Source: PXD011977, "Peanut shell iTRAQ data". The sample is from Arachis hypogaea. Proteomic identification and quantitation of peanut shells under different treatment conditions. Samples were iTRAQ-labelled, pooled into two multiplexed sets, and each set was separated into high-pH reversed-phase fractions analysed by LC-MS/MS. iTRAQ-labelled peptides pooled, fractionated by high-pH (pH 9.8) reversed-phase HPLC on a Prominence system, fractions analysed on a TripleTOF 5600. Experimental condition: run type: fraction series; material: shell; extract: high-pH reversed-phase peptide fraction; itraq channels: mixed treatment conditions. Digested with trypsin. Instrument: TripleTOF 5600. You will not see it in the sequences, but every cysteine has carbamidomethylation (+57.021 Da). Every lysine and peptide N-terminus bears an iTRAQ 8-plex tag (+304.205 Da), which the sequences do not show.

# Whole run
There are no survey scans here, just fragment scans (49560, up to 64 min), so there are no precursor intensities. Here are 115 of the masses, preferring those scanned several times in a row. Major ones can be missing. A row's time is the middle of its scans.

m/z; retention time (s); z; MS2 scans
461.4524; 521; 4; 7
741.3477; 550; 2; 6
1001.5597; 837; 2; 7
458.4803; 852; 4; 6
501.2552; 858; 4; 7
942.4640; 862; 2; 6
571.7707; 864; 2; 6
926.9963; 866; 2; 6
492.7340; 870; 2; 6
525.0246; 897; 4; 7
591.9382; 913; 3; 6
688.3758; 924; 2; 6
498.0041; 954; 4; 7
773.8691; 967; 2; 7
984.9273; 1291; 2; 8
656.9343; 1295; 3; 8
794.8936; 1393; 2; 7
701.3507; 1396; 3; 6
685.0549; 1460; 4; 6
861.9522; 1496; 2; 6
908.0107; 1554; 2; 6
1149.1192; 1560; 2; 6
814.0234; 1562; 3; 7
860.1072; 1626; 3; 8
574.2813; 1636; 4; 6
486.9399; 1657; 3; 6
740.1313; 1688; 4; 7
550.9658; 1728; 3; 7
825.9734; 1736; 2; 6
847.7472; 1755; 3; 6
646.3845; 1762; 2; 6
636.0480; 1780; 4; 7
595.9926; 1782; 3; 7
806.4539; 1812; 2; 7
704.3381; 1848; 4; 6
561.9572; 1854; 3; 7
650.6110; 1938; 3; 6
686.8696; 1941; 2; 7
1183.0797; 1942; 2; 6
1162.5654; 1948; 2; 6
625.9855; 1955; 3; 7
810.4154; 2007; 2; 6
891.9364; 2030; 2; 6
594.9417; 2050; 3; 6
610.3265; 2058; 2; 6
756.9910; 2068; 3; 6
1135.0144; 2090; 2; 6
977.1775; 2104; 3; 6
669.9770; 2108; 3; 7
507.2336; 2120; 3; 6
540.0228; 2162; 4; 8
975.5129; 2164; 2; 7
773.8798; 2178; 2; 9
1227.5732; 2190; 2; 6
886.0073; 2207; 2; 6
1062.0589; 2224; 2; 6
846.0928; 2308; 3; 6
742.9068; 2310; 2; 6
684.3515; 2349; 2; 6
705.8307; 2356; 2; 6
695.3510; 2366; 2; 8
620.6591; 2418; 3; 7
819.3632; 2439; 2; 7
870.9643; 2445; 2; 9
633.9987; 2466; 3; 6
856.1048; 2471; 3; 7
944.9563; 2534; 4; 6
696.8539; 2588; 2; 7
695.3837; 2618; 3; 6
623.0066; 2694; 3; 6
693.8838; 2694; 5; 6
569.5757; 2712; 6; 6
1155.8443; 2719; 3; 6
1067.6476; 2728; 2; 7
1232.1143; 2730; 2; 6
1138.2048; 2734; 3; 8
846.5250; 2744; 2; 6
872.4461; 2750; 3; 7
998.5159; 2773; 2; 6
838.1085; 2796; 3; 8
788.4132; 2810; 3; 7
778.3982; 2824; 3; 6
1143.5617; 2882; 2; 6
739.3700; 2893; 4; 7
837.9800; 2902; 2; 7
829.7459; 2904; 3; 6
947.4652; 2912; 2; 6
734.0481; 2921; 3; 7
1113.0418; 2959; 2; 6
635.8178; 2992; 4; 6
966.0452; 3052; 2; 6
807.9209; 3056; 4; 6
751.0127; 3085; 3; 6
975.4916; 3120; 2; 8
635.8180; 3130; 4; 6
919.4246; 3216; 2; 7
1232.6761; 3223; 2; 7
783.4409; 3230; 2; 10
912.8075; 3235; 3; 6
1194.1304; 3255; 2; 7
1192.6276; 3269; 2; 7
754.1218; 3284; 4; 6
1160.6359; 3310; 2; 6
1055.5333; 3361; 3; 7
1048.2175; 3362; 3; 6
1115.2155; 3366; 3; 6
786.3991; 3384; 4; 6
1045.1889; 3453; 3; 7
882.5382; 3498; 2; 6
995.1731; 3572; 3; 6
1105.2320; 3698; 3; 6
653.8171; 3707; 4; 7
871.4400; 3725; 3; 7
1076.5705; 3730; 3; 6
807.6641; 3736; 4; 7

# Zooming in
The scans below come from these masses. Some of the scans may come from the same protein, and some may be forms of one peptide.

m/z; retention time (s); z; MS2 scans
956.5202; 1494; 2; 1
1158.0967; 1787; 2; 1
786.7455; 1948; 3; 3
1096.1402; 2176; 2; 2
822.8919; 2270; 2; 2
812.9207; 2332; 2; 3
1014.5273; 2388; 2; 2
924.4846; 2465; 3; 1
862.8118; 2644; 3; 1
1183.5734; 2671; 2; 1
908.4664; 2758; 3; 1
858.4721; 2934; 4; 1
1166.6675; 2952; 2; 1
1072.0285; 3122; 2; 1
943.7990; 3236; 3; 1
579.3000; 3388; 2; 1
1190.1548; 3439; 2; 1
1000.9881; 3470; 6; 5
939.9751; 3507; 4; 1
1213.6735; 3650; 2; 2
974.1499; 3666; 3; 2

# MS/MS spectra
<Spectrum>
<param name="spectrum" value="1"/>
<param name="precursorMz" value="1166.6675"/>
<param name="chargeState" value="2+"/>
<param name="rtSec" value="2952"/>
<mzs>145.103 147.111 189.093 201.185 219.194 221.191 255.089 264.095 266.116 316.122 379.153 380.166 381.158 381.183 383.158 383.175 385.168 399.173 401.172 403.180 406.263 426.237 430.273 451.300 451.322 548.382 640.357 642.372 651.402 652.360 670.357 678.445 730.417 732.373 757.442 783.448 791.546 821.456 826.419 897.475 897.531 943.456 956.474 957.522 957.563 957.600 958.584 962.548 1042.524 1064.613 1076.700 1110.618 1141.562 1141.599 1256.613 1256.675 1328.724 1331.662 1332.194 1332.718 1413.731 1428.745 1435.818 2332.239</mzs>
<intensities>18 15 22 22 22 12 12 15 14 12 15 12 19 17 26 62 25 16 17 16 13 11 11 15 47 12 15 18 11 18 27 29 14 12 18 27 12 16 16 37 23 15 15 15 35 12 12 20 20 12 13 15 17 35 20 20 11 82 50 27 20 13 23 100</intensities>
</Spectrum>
Matches:
1) TTYLNPFDATLLGAVK, 0.99
Protein: Subtilisin-like protease (Ahy_A04g020354, A0A445DHJ8)
Peak identities: y1 (451.32), b5 (897.48), b7 (1141.60), y4 (678.45), b3 (670.36), b4 (783.45), y11 (1435.82), b8 (1256.68), b3-H2O (652.36), a3 (642.37), b1 (406.26), b10 (1428.75), y8 (1076.70), y5 (791.55)

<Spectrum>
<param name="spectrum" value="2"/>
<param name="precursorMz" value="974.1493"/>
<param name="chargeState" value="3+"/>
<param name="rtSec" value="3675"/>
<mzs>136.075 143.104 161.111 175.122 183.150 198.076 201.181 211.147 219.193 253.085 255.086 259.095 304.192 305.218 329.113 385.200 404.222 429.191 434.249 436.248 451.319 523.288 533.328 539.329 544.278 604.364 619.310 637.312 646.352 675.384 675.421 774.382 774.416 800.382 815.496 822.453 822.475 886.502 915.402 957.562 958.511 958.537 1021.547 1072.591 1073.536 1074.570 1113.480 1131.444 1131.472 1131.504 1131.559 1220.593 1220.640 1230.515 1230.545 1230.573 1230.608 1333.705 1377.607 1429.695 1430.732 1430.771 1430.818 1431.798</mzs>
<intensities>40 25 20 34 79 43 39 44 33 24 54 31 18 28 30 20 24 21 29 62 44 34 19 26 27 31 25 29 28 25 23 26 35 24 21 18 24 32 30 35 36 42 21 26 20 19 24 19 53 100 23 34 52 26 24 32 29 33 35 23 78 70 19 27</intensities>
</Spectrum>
Matches:
1) MSNYDTDVFLPIFDAIQLETGAR, 0.99
Protein: Alanine--tRNA ligase (Ahy_A03g016492, A0A445E3E5)
Peak identities: b7 (1131.50), y13 (1430.77), b1 (436.25), y11 (1220.64), y9 (958.54), Imm-Y (136.08), y7 (774.42), b9 (1377.61), b2 (523.29), y1 (175.12), y12 (1333.71), b8 (1230.57), y16-H2O++ (886.50), b5 (915.40), b3 (637.31), tag ion (305.22), y6 (646.35), y13 isotope (1431.80), int PIFDA (544.28), b3-H2O (619.31), b4 (800.38), y4 (404.22), b7-H2O (1113.48), y10 (1073.54)

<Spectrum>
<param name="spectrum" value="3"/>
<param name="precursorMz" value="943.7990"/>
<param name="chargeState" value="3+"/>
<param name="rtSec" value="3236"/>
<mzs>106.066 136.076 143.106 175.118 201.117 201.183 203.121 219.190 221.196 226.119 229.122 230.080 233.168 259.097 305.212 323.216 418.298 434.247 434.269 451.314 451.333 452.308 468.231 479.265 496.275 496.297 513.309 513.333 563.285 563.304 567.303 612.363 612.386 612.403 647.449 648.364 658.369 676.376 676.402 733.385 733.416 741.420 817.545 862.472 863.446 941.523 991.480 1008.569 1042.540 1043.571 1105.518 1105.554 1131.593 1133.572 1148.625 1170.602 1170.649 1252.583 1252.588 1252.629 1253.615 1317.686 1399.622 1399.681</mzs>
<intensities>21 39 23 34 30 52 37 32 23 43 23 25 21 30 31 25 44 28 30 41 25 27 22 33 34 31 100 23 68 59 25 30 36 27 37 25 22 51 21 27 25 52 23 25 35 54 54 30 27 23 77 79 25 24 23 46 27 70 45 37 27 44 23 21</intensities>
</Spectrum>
Matches:
1) EEIGEENFFLFGATAEEVPQLR, 0.99
Protein: Alpha-1,4 glucan phosphorylase (Ahy_B01g051884, A0A445AN05)
Peak identities: y4 (513.31), b7 (1105.52), b2 (563.30), y8 (941.52), b6 (991.48), y6 (741.42), b3 (676.38), y11 (1170.60), b8 (1252.59), y12 (1317.69), y5 (612.39), y1 (175.12), tag ion (305.21), y4-NH3 (496.30), b1 (434.25), y9 (1042.54), a3 (648.36), b4 (733.42), b3-H2O (658.37), b9 (1399.68)

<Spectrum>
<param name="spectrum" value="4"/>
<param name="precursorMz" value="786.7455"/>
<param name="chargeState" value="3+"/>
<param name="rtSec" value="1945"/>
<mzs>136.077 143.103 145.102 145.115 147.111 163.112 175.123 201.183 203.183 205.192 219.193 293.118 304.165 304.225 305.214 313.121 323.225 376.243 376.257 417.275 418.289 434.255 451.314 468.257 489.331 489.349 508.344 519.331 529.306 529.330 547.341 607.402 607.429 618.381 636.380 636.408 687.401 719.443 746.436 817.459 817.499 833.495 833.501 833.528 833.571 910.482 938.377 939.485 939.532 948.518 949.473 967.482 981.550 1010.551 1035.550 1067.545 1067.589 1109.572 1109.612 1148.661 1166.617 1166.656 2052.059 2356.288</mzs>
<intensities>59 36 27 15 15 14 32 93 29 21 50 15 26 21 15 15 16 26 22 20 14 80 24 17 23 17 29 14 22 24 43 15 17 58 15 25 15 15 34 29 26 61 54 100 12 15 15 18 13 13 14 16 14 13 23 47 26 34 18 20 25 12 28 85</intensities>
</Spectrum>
Matches:
1) QISEAYDVLSDPQ(+0.98)KR, 0.98
Protein: J domain-containing protein (Ahy_A02g006731, A0A445EB96)
Peak identities: y4 (833.53), b5 (833.50), Imm-Y (136.08), y1 (175.12), b2-NH3 (529.33), y6 (1035.55), y2++ (304.23), y7 (1148.66), y4++ (417.28), y2 (607.43), tag ion (305.21), y3-NH3 (719.44), y5 (948.52)

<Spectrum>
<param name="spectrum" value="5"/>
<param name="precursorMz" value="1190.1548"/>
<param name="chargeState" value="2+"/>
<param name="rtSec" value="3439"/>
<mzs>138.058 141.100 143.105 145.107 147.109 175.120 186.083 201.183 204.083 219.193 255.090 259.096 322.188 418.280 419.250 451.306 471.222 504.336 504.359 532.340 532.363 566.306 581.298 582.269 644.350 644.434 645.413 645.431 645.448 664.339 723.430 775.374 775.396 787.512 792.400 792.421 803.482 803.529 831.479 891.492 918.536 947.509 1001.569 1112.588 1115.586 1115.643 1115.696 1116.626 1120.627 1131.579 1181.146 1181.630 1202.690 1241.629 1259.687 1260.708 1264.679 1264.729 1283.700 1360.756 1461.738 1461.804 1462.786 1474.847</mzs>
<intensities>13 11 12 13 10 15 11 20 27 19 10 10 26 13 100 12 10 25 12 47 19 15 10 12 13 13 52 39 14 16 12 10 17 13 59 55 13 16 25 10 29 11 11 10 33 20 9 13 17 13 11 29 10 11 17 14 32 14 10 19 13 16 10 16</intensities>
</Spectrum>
Matches:
1) NILWSTTGSPLIPLMEFR, 0.99
Protein: UspA domain-containing protein (Ahy_A03g016709, A0A445E443)
Peak identities: b1 (419.25), y6 (792.40), b2 (532.34), b3 (645.43), b9 (1264.68), parent-NH3++ (1181.63), b5 (918.54), y2 (322.19), b4 (831.48), a2 (504.34), y9 (1115.64), y12 (1360.76), y11 (1259.69), b7 (1120.63), b11 (1474.85), y13 (1461.80), y1 (175.12), y11 isotope (1260.71), y4 (582.27), y11-H2O (1241.63), parent-H2O++ (1181.15), b6-H2O (1001.57), int PLME (471.22), y6-NH3 (775.37), y13 isotope (1462.79), y10 (1202.69)

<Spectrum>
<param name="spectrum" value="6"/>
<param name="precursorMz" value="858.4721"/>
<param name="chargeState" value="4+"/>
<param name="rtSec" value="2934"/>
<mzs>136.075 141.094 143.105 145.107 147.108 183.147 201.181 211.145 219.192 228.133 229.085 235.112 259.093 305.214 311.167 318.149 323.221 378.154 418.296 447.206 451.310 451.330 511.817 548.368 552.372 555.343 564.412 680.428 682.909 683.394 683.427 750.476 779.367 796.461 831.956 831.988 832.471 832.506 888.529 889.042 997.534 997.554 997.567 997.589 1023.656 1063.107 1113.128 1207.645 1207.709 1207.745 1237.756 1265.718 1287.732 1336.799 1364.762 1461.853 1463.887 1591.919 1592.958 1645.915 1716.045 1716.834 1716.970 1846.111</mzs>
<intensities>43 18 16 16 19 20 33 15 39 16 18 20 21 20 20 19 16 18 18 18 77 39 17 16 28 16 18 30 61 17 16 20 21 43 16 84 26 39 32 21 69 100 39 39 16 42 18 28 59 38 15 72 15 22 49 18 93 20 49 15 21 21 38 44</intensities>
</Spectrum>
Matches:
1) KWVGGEVVQALAYDVPIPGYQTK, 0.99
Protein: Alpha-1,4 glucan phosphorylase (Ahy_B01g051884, A0A445AN05)
Peak identities: b8 (1463.89), b10++ (831.99), y1 (451.31), b6 (1265.72), b7++ (682.91), y8 (1207.71), b7 (1364.76), Imm-Y (136.08), b9++ (796.46), b14++ (1063.11), y6 (997.57), b11++ (888.53), y3 (680.43), y2 (552.37), a7 (1336.80), b11++ isotope (889.04), tag ion (305.21), b9 (1591.92), int PI-CO (183.15), b3++ (511.82), int VQ (228.13), int PI (211.15), a6 (1237.76), b10-NH3 (1645.92)

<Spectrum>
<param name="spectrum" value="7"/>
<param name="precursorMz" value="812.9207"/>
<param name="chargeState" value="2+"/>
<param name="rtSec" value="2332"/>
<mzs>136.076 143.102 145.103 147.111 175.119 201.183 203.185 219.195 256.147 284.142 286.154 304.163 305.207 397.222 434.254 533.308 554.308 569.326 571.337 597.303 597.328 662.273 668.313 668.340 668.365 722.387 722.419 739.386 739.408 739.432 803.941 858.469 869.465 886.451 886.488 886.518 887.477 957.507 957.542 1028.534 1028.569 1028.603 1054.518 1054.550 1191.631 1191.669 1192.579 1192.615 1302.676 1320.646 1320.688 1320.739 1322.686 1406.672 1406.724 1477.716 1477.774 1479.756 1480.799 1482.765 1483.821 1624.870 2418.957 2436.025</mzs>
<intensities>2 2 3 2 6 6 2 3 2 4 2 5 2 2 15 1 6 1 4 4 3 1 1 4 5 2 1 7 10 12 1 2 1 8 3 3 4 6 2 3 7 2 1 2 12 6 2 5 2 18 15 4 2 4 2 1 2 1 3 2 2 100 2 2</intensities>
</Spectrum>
Matches:
1) EYAAFPAPWLR, 0.99
Protein: Glycine cleavage system P protein (Ahy_B06g085827, A0A444YVR3)
Peak identities: parent (1624.87), b1 (434.25), y10 (1191.63), y6 (739.43), b5 (886.45), y9 (1028.57), b4 (739.39), y1 (175.12), y4-NH3 (554.31), b3 (668.37), y10 isotope (1192.62), y4 (571.34), y7 isotope (887.48), y7 (886.49), b2 (597.33), y8 (957.54), b7 (1054.55), Imm-Y (136.08), y6-NH3 (722.39), a5 (858.47), int PWL (397.22), a2 (569.33), parent-H2O++ (803.94), y7-NH3 (869.47)

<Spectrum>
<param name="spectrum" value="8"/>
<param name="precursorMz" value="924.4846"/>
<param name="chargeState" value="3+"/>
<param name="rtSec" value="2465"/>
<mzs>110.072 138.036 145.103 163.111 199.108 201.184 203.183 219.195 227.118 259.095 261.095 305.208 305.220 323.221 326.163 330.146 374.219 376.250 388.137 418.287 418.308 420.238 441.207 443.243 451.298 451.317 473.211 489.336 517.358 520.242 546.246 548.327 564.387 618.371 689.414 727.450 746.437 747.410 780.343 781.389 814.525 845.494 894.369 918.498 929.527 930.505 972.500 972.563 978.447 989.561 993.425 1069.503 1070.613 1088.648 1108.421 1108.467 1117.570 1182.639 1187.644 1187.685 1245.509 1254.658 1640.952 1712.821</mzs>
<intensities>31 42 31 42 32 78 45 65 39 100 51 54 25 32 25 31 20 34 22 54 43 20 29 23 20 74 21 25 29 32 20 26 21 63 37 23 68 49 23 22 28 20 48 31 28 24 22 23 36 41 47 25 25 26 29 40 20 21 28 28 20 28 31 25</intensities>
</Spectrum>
Matches:
1) LVNDVGSVVNTDPEVN(+0.98)SYLK, 0.95
Protein: Alpha-1,4 glucan phosphorylase (Ahy_B01g051884, A0A445AN05)
Peak identities: y1 (451.32), b4 (746.44), b1 (418.29), tag ion (305.21), b7 (989.56), parent-H2O+++ (918.50), b2 (517.36), b9 (1187.69), y4 (814.53), y5 (929.53), y8 (1254.66), b8 (1088.65), b8-H2O (1070.61), y3 (727.45), b7-NH3 (972.50), y2 (564.39), b5 (845.49)

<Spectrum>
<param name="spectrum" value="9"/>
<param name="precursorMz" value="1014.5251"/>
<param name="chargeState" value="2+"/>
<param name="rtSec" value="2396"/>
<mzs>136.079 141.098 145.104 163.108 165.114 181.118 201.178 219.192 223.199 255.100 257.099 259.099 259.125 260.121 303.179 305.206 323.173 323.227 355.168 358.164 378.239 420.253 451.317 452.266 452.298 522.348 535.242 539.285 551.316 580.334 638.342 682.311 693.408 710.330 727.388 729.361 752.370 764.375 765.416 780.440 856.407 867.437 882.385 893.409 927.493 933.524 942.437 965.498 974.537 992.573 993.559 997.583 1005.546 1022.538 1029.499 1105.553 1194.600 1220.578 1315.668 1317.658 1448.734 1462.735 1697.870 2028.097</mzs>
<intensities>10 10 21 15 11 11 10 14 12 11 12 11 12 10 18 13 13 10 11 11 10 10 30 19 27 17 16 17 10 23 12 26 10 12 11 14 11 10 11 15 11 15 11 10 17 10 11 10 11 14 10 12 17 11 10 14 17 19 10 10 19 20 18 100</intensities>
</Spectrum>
Matches:
1) FQLDDVIEAQQFDR, 0.99
Protein: aspartate carbamoyltransferase (Ahy_A03g010398, A0A445DM70)
Peak identities: b2 (580.33), y10 (1220.58), y12 (1448.73), b1 (452.27), parent-H2O++ (1005.55), y9 (1105.55), tag ion (305.21), b6 (1022.54), b9-H2O (1317.66), y6 (764.38), b3 (693.41), y7 (893.41)

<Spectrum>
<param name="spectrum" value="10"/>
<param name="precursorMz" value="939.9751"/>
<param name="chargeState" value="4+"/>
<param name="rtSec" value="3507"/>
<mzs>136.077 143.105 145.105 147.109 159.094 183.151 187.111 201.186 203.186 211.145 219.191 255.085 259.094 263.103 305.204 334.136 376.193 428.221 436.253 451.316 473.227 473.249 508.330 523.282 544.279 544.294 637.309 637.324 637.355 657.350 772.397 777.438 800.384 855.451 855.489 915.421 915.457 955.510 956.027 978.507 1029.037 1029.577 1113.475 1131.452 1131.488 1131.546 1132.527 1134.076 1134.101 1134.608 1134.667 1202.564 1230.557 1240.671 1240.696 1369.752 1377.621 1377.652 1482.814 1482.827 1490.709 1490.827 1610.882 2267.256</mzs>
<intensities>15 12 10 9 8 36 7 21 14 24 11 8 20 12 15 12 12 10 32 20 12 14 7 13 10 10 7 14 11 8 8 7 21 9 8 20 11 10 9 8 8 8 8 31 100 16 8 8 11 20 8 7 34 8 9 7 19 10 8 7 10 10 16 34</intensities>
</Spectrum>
Relative to scan 2, the neutral mass is about 836.45 Da heavier. The peaks in common include scan 2's b1, b2, b3, b4, b5, b7, b8 and b9. Moved by the same mass: that scan's y6 to 1482.83 (y11 here), y7 to 1610.88 (y12 here), y13 to 2267.26 (y18 here).
Matches:
1) MSNYDTDVFLPIFDAIQLETGARPYSGK, 0.99
Protein: Alanine--tRNA ligase (Ahy_A03g016492, A0A445E3E5)
Peak identities: b7 (1131.49), int LP-CO (183.15), y18 (2267.26), b8 (1230.56), b1 (436.25), int LP (211.15), b4 (800.38), y18++ isotope (1134.61), b5 (915.42), y1 (451.32), b9 (1377.62), y12 (1610.88), Imm-Y (136.08), b3 (637.32), b2 (523.28), int FDA (334.14), int FD (263.10), y15+++ (637.36), y18++ (1134.10), int PIFDA (544.28), b10 (1490.71), y15++ (955.51), y9 (1240.70), y15++ isotope (956.03), y5 (855.49), b7-H2O (1113.48), a4 (772.40), int PIFDAI (657.35), y16++ (1029.04), y2 (508.33), y10 (1369.75), y11 (1482.83), a8 (1202.56)

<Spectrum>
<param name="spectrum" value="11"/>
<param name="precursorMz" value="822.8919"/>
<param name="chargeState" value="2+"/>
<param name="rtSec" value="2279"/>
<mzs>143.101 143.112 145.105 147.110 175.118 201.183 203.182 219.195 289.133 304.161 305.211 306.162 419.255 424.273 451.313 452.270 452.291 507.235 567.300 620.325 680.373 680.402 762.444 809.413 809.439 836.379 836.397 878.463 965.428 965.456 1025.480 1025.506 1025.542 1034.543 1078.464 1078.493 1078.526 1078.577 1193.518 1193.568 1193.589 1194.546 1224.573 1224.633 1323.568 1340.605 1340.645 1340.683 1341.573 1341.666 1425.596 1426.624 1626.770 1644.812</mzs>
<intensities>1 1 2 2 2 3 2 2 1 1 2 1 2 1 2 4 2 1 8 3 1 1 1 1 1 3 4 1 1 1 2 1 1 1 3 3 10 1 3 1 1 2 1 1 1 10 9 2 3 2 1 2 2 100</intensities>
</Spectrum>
Matches:
1) FDLESELSNMR, 0.99
Protein: Alpha-1,4 glucan phosphorylase (Ahy_B01g051884, A0A445AN05)
Peak identities: parent (1644.81), y9 (1078.53), b2 (567.30), y7 (836.40), y5 (620.33), y1 (175.12), tag ion (305.21), b1 (452.29), b4 (809.44), b6 (1025.51), y8 (965.43), b3 (680.40), y4 (507.24), a1 (424.27), y10 (1193.57), b5-H2O (878.46), y2 (306.16), y2-NH3 (289.13)

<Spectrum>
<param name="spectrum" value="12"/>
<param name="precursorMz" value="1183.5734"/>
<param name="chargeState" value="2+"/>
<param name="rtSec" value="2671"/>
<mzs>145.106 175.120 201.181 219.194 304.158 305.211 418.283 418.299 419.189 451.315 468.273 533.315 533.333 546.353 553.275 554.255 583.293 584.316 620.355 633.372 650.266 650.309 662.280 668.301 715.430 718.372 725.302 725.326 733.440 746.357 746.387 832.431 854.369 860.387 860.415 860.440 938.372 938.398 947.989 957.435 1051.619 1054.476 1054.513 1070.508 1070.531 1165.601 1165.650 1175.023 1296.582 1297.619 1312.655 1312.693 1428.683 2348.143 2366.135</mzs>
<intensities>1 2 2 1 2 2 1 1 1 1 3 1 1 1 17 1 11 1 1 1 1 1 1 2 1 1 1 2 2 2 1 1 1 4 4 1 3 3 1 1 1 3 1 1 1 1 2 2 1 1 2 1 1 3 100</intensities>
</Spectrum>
Matches:
1) YDYNPLLESLEGN(+0.98)TGYGR, 0.90
Protein: Alpha-1,4 glucan phosphorylase (Ahy_B01g051884, A0A445AN05)
Peak identities: parent (2366.14), y5 (553.28), b2 (583.29), b4 (860.42), b1 (468.27), y10 (1054.48), b3 (746.36), y7 (725.33), y1 (175.12), tag ion (305.21), parent-NH3++ (1175.02), y6 (668.30), b8 (1312.66), b5 (957.44), y6-H2O (650.31), y8 (854.37), y12 (1296.58), a3 (718.37), b6 (1070.53), b7-H2O (1165.60)

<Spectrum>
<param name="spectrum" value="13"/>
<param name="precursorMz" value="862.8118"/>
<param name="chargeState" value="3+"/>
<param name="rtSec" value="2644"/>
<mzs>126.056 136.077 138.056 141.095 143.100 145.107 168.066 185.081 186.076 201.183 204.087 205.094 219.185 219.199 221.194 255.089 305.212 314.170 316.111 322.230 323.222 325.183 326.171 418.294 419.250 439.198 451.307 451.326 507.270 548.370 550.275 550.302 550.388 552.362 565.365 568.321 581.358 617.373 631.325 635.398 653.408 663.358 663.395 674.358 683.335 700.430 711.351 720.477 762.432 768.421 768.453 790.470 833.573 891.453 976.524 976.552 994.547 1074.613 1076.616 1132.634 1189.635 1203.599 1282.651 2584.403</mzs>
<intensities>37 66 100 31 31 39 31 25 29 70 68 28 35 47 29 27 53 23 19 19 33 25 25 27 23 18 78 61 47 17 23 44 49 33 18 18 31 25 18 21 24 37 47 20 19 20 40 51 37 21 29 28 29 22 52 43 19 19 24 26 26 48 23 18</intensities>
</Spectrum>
Matches:
1) NMIVVDVGGGTGFTTLGIVK, 0.99
Protein: EF-hand domain-containing protein (Ahy_B02g058325, A0A445AEC3)
Peak identities: y1 (451.33), tag ion (305.21), y4 (720.48), y2 (550.39), b3 (663.40), b2 (550.30), b6 (976.55), b4 (762.43), y5 (833.57), b8 (1132.63), b9 (1189.64), b1 (419.25), int VVD (314.17), a3 (635.40)

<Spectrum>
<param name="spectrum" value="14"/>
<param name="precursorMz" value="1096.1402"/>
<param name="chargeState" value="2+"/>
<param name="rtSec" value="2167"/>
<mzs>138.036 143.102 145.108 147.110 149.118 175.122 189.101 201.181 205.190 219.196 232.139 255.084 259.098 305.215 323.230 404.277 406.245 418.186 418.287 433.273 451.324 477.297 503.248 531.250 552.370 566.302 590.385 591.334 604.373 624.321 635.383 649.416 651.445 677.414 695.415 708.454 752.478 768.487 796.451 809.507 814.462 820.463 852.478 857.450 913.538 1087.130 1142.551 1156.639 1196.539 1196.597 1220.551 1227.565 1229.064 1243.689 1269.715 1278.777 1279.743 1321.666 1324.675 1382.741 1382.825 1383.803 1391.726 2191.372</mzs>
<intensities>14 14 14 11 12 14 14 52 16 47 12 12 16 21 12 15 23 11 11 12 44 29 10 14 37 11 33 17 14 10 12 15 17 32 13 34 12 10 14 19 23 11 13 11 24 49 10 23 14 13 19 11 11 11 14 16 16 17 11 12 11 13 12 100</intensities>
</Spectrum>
Matches:
1) TALSHVENLITGVTK, 0.99
Protein: Large ribosomal subunit protein uL6 alpha-beta domain-containing protein (Ahy_A04g020925, A0A445DIT9)
Peak identities: parent-H2O++ (1087.13), y1 (451.32), y2 (552.37), y4 (708.45), b3 (590.39), b4 (677.41), b2 (477.30), b6 (913.54), b1 (406.25), b5 (814.46), b8 (1156.64), tag ion (305.22), y5 (809.51), y3 (651.45), y9 (1278.78), a4 (649.42), b9 (1269.72), b5-H2O (796.45), b9++ (635.38), b10 (1382.83), b13++ (820.46)

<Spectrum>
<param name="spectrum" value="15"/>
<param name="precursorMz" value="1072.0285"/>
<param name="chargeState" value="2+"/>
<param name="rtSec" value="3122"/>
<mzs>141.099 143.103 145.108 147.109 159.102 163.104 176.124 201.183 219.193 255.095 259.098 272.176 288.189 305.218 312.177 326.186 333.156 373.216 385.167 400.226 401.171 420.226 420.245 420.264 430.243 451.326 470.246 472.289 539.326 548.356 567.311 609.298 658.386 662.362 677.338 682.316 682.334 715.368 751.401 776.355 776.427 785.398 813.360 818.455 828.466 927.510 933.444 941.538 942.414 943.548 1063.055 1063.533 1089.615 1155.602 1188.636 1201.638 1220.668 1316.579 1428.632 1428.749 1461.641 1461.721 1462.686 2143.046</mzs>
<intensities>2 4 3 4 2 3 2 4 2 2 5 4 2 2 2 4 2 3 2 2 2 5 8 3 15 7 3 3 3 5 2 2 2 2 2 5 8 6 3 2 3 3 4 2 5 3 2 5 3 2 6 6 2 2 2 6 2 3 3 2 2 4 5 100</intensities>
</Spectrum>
Matches:
1) DFDMEMELLGLDSPAR, 0.99
Protein: C3H1-type domain-containing protein (Ahy_B07g088004, A0A444YDI8)
Peak identities: parent (2143.05), y4 (430.24), b1 (420.25), b3 (682.33), y11 (1201.64), parent-H2O++ (1063.06), parent-NH3++ (1063.53), y7 (715.37), y9 (941.54), y8 (828.47), b4 (813.36), y13 (1461.72), y3-NH3 (326.19), b9 (1428.63), b5 (942.41), a2 (539.33), tag ion (305.22), b2 (567.31)

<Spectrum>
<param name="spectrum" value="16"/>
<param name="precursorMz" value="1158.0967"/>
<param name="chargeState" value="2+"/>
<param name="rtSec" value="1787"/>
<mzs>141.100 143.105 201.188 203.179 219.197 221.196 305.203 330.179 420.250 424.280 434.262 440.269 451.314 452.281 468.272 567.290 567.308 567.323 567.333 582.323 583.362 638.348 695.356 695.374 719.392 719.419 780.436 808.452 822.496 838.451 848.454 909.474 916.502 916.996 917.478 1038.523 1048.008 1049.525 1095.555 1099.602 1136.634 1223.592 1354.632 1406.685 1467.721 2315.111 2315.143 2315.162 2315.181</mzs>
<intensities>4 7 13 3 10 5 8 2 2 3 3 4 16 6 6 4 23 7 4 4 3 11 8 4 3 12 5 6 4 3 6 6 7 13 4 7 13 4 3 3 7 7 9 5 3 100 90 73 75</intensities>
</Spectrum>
Matches:
1) FDAGLTEGQMIEHMK, 0.99
Protein: Glycine cleavage system P protein (Ahy_B06g085827, A0A444YVR3)
Peak identities: parent (2315.18), b2 (567.31), y1 (451.31), y3 (719.42), b3 (638.35), b10 (1354.63), y9-NH3++ (695.36), b7 (1038.52), b9 (1223.59), y4 (848.45), b6 (909.47), b5 (808.45), b1 (452.28), y9 (1406.69), b4 (695.37), a1 (424.28), b8 (1095.56), b11 (1467.72)

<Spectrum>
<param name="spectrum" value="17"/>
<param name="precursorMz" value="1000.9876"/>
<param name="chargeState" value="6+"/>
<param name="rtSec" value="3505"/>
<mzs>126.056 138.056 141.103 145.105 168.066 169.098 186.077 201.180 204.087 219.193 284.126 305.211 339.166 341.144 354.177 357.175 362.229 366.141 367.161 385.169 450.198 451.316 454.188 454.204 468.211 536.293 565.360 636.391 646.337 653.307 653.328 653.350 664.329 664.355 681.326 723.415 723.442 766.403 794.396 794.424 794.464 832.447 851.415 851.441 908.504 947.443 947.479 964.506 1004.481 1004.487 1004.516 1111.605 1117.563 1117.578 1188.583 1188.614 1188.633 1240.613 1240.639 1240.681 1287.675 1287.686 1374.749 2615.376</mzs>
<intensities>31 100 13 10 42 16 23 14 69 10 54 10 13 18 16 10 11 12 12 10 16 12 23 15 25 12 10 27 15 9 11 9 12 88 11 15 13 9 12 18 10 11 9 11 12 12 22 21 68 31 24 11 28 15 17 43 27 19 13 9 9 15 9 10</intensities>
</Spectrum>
Matches: no reliable match

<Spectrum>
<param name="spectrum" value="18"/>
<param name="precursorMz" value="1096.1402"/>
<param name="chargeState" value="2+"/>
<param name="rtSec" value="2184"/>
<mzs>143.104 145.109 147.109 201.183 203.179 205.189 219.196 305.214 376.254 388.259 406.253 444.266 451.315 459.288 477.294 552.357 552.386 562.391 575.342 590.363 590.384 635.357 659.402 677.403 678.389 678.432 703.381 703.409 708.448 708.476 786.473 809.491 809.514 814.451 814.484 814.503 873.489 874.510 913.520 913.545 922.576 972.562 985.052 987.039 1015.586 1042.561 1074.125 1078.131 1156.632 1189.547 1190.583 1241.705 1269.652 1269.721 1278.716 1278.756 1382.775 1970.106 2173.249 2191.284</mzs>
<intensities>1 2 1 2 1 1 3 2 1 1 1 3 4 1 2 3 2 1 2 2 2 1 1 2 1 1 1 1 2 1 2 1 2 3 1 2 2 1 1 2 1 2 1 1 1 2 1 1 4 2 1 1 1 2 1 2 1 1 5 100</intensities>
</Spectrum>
The same precursor as scan 14 and at about the same time. Shared peaks include scan 14's b6, b8, b9, y1, y2, y4, y5 and y9.
Matches:
1) TALSHVENLITGVTK, 0.99
Protein: Large ribosomal subunit protein uL6 alpha-beta domain-containing protein (Ahy_A04g020925, A0A445DIT9)
Peak identities: parent (2191.28), b8 (1156.63), y1 (451.32), y2 (552.36), b2 (477.29), b4 (677.40), y5 (809.51), a5 (786.47), b3 (590.38), b7 (1042.56), b9 (1269.72), b6 (913.55), tag ion (305.21), y4 (708.45), y8++ (575.34), y9 (1278.76), b1 (406.25), b9++ (635.36), b10 (1382.78), a3 (562.39), b4-H2O (659.40), b5 (814.48), b2-H2O (459.29), a9 (1241.71), y6 (922.58)

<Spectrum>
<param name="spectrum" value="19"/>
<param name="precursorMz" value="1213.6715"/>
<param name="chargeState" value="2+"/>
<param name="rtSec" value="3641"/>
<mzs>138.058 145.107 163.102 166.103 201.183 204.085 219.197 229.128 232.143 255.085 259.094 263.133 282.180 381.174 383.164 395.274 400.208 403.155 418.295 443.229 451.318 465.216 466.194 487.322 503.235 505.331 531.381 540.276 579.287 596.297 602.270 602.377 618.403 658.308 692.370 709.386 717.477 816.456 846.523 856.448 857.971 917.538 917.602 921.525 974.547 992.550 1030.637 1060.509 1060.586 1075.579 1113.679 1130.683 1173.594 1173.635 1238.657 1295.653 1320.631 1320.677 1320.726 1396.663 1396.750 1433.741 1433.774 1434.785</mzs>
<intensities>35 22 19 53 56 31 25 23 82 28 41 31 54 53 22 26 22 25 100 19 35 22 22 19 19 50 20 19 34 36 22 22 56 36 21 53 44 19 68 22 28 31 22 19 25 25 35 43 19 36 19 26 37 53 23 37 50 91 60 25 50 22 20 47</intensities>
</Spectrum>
Matches:
1) ISLVEALTGYTAQLTTLDGR, 0.99
Protein: J domain-containing protein (Ahy_A02g006731, A0A445EB96)
Peak identities: b1 (418.30), y2 (232.14), b5 (846.52), b3 (618.40), y13 (1396.75), b2 (505.33), b11-H2O (1434.79), b4 (717.48), y12 (1295.65), y10 (1075.58), b7 (1030.64), b6 (917.54), y9 (974.55), y11 (1238.66), b2-H2O (487.32), b8-H2O (1113.68), y4-NH3 (443.23)

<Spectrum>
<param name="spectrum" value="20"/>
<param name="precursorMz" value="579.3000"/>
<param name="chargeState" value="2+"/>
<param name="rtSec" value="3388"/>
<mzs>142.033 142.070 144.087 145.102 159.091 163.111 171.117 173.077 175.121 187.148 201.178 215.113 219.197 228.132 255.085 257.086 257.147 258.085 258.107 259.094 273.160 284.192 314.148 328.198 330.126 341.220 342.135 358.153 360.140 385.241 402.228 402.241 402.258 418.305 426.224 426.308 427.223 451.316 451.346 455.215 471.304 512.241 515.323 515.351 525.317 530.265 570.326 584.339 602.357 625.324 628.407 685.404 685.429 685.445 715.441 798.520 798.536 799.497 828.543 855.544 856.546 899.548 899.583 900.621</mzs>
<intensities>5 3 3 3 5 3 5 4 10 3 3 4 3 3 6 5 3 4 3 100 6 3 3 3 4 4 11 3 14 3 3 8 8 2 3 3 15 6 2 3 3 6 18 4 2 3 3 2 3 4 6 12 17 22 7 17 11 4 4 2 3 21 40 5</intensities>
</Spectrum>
Matches: unassigned

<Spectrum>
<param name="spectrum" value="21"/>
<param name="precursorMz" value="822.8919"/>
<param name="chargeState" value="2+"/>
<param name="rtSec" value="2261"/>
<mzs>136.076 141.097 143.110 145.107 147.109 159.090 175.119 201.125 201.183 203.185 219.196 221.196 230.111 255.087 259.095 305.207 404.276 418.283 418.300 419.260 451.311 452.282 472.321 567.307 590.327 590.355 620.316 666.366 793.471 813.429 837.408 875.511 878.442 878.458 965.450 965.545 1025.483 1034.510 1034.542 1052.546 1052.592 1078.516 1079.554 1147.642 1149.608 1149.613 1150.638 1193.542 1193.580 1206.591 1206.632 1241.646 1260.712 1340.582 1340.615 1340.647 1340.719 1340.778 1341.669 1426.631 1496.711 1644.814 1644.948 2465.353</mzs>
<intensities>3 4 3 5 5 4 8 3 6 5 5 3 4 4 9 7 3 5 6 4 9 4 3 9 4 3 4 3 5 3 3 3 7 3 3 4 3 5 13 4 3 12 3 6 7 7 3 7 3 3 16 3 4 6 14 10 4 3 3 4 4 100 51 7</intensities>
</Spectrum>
Same precursor as scan 11 and at about the same time. The peaks in common include that scan's b1, b2, y1, y5, y8, y9 and y10.
Matches:
1) FDLESELSNMR, 0.90
Protein: Alpha-1,4 glucan phosphorylase (Ahy_B01g051884, A0A445AN05)
Peak identities: parent (1644.81), y9 (1078.52), b2 (567.31), y1 (175.12), y10 (1193.54), tag ion (305.21), b1 (452.28), y5 (620.32), b5-H2O (878.46), y8 (965.45)

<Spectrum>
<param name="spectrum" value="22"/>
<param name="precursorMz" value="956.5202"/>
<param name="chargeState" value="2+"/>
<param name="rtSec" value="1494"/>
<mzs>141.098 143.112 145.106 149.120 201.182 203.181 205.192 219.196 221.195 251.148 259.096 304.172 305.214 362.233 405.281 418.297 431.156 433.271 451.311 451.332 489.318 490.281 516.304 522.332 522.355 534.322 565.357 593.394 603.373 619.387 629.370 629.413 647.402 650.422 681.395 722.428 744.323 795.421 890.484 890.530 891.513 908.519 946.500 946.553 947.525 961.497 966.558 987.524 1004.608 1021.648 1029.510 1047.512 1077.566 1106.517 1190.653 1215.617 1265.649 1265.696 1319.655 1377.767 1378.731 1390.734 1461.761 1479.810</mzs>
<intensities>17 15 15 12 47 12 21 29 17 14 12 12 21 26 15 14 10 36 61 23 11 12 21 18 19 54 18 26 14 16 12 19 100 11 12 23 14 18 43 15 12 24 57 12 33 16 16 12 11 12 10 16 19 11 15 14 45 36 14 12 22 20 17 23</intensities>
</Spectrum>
Matches:
1) GATLPSDMLEAAK, 0.99
Protein: Protein RETICULATA (Ahy_A04g019634, A0A445DGD2)
Peak identities: b4 (647.40), y1 (451.31), b7 (946.50), b3 (534.32), y9 (1265.65), b2 (433.27), parent-H2O++ (947.53), b1 (362.23), y3 (593.39), y4 (722.43), y11 (1479.81), y10 (1378.73), tag ion (305.21), b3-H2O (516.30), b11 (1390.73), b4-H2O (629.41), b8 (1077.57), y2 (522.36), b12 (1461.76), y6 (966.56), a2 (405.28), b9 (1190.65), b10 (1319.66), y10-NH3++ (681.40), int PSDM (431.16)

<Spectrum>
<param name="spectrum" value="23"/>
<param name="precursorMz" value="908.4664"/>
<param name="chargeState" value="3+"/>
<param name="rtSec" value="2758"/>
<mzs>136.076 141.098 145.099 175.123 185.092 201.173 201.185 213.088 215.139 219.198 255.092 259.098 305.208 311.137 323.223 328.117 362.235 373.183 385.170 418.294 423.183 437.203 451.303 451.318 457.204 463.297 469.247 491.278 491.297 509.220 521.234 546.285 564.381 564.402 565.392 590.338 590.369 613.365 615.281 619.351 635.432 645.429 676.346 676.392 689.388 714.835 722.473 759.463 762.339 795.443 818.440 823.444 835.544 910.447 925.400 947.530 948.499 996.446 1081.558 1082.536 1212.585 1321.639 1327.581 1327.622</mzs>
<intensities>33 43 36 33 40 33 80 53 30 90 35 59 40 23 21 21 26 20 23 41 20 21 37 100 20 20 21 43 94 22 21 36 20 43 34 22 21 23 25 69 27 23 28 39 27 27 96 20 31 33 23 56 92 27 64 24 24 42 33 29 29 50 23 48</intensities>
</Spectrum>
Matches:
1) WQGFSGNMDTSGTTILSAIK via the M+1 peak, 0.95
Protein: Beta-glucosidase (Ahy_B04g069840, A0A444ZDQ2)
Peak identities: y1 (451.32), y4 (722.47), b1 (491.30), y5 (835.54), b2 (619.35), b4 (823.44), b9 (1327.62), y2 (564.40), y5++ (418.29), tag ion (305.21), b3 (676.39), b7 (1081.56), a4 (795.44), b8 (1212.59), b5 (910.45), y3 (635.43), a1 (463.30)

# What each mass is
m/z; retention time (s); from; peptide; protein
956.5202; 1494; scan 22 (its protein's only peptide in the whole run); GATLPSDMLEAAK; Protein RETICULATA (A0A445DGD2) (rests on one peptide)
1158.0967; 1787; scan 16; FDAGLTEGQMIEHMK; Glycine cleavage system P protein (A0A444YVR3)
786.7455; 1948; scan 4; QISEAYDVLSDPQ(+0.98)KR; J domain-containing protein (A0A445EB96)
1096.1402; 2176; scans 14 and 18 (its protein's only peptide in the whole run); TALSHVENLITGVTK; Large ribosomal subunit protein uL6 alpha-beta domain-containing protein (A0A445DIT9) (rests on one peptide)
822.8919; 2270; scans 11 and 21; FDLESELSNMR; Alpha-1,4 glucan phosphorylase (A0A445AN05)
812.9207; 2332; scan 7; EYAAFPAPWLR; Glycine cleavage system P protein (A0A444YVR3)
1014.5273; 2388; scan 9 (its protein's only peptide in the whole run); FQLDDVIEAQQFDR; aspartate carbamoyltransferase (A0A445DM70) (rests on one peptide)
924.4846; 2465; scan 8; LVNDVGSVVNTDPEVN(+0.98)SYLK; Alpha-1,4 glucan phosphorylase (A0A445AN05)
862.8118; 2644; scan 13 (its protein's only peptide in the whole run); NMIVVDVGGGTGFTTLGIVK; EF-hand domain-containing protein (A0A445AEC3) (rests on one peptide)
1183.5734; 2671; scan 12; YDYNPLLESLEGN(+0.98)TGYGR; Alpha-1,4 glucan phosphorylase (A0A445AN05)
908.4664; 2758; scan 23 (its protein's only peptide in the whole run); WQGFSGNMDTSGTTILSAIK via the M+1 peak; Beta-glucosidase (A0A444ZDQ2) (rests on one peptide)
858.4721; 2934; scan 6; KWVGGEVVQALAYDVPIPGYQTK; Alpha-1,4 glucan phosphorylase (A0A445AN05)
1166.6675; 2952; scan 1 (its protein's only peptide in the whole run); TTYLNPFDATLLGAVK; Subtilisin-like protease (A0A445DHJ8) (rests on one peptide)
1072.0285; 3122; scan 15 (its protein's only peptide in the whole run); DFDMEMELLGLDSPAR; C3H1-type domain-containing protein (A0A444YDI8) (rests on one peptide)
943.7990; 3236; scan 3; EEIGEENFFLFGATAEEVPQLR; Alpha-1,4 glucan phosphorylase (A0A445AN05)
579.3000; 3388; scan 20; no label; -
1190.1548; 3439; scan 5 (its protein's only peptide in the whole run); NILWSTTGSPLIPLMEFR; UspA domain-containing protein (A0A445E443) (rests on one peptide)
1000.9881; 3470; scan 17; no label; -
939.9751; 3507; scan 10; MSNYDTDVFLPIFDAIQLETGARPYSGK; Alanine--tRNA ligase (A0A445E3E5)
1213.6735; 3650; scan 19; ISLVEALTGYTAQLTTLDGR; J domain-containing protein (A0A445EB96)
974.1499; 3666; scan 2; MSNYDTDVFLPIFDAIQLETGAR; Alanine--tRNA ligase (A0A445E3E5)

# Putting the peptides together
- Scans 2 and 10: 2 peptides of Alanine--tRNA ligase (Ahy_A03g016492, A0A445E3E5). These scans cover residues 312-339 of its 1003 residues.
- Scans 3, 6, 8, 11, 12 and 21: 5 peptides of Alpha-1,4 glucan phosphorylase (Ahy_B01g051884, A0A445AN05). These scans cover residues 227-249, 430-440, 638-657, 717-738 and 767-784 of its 850 residues.
- Scans 4 and 19: 2 peptides of J domain-containing protein (Ahy_A02g006731, A0A445EB96). These scans cover residues 49-63 and 258-277 of its 339 residues.
- Scans 7 and 16: 2 peptides of Glycine cleavage system P protein (Ahy_B06g085827, A0A444YVR3). These scans cover residues 128-142 and 992-1002 of its 1041 residues.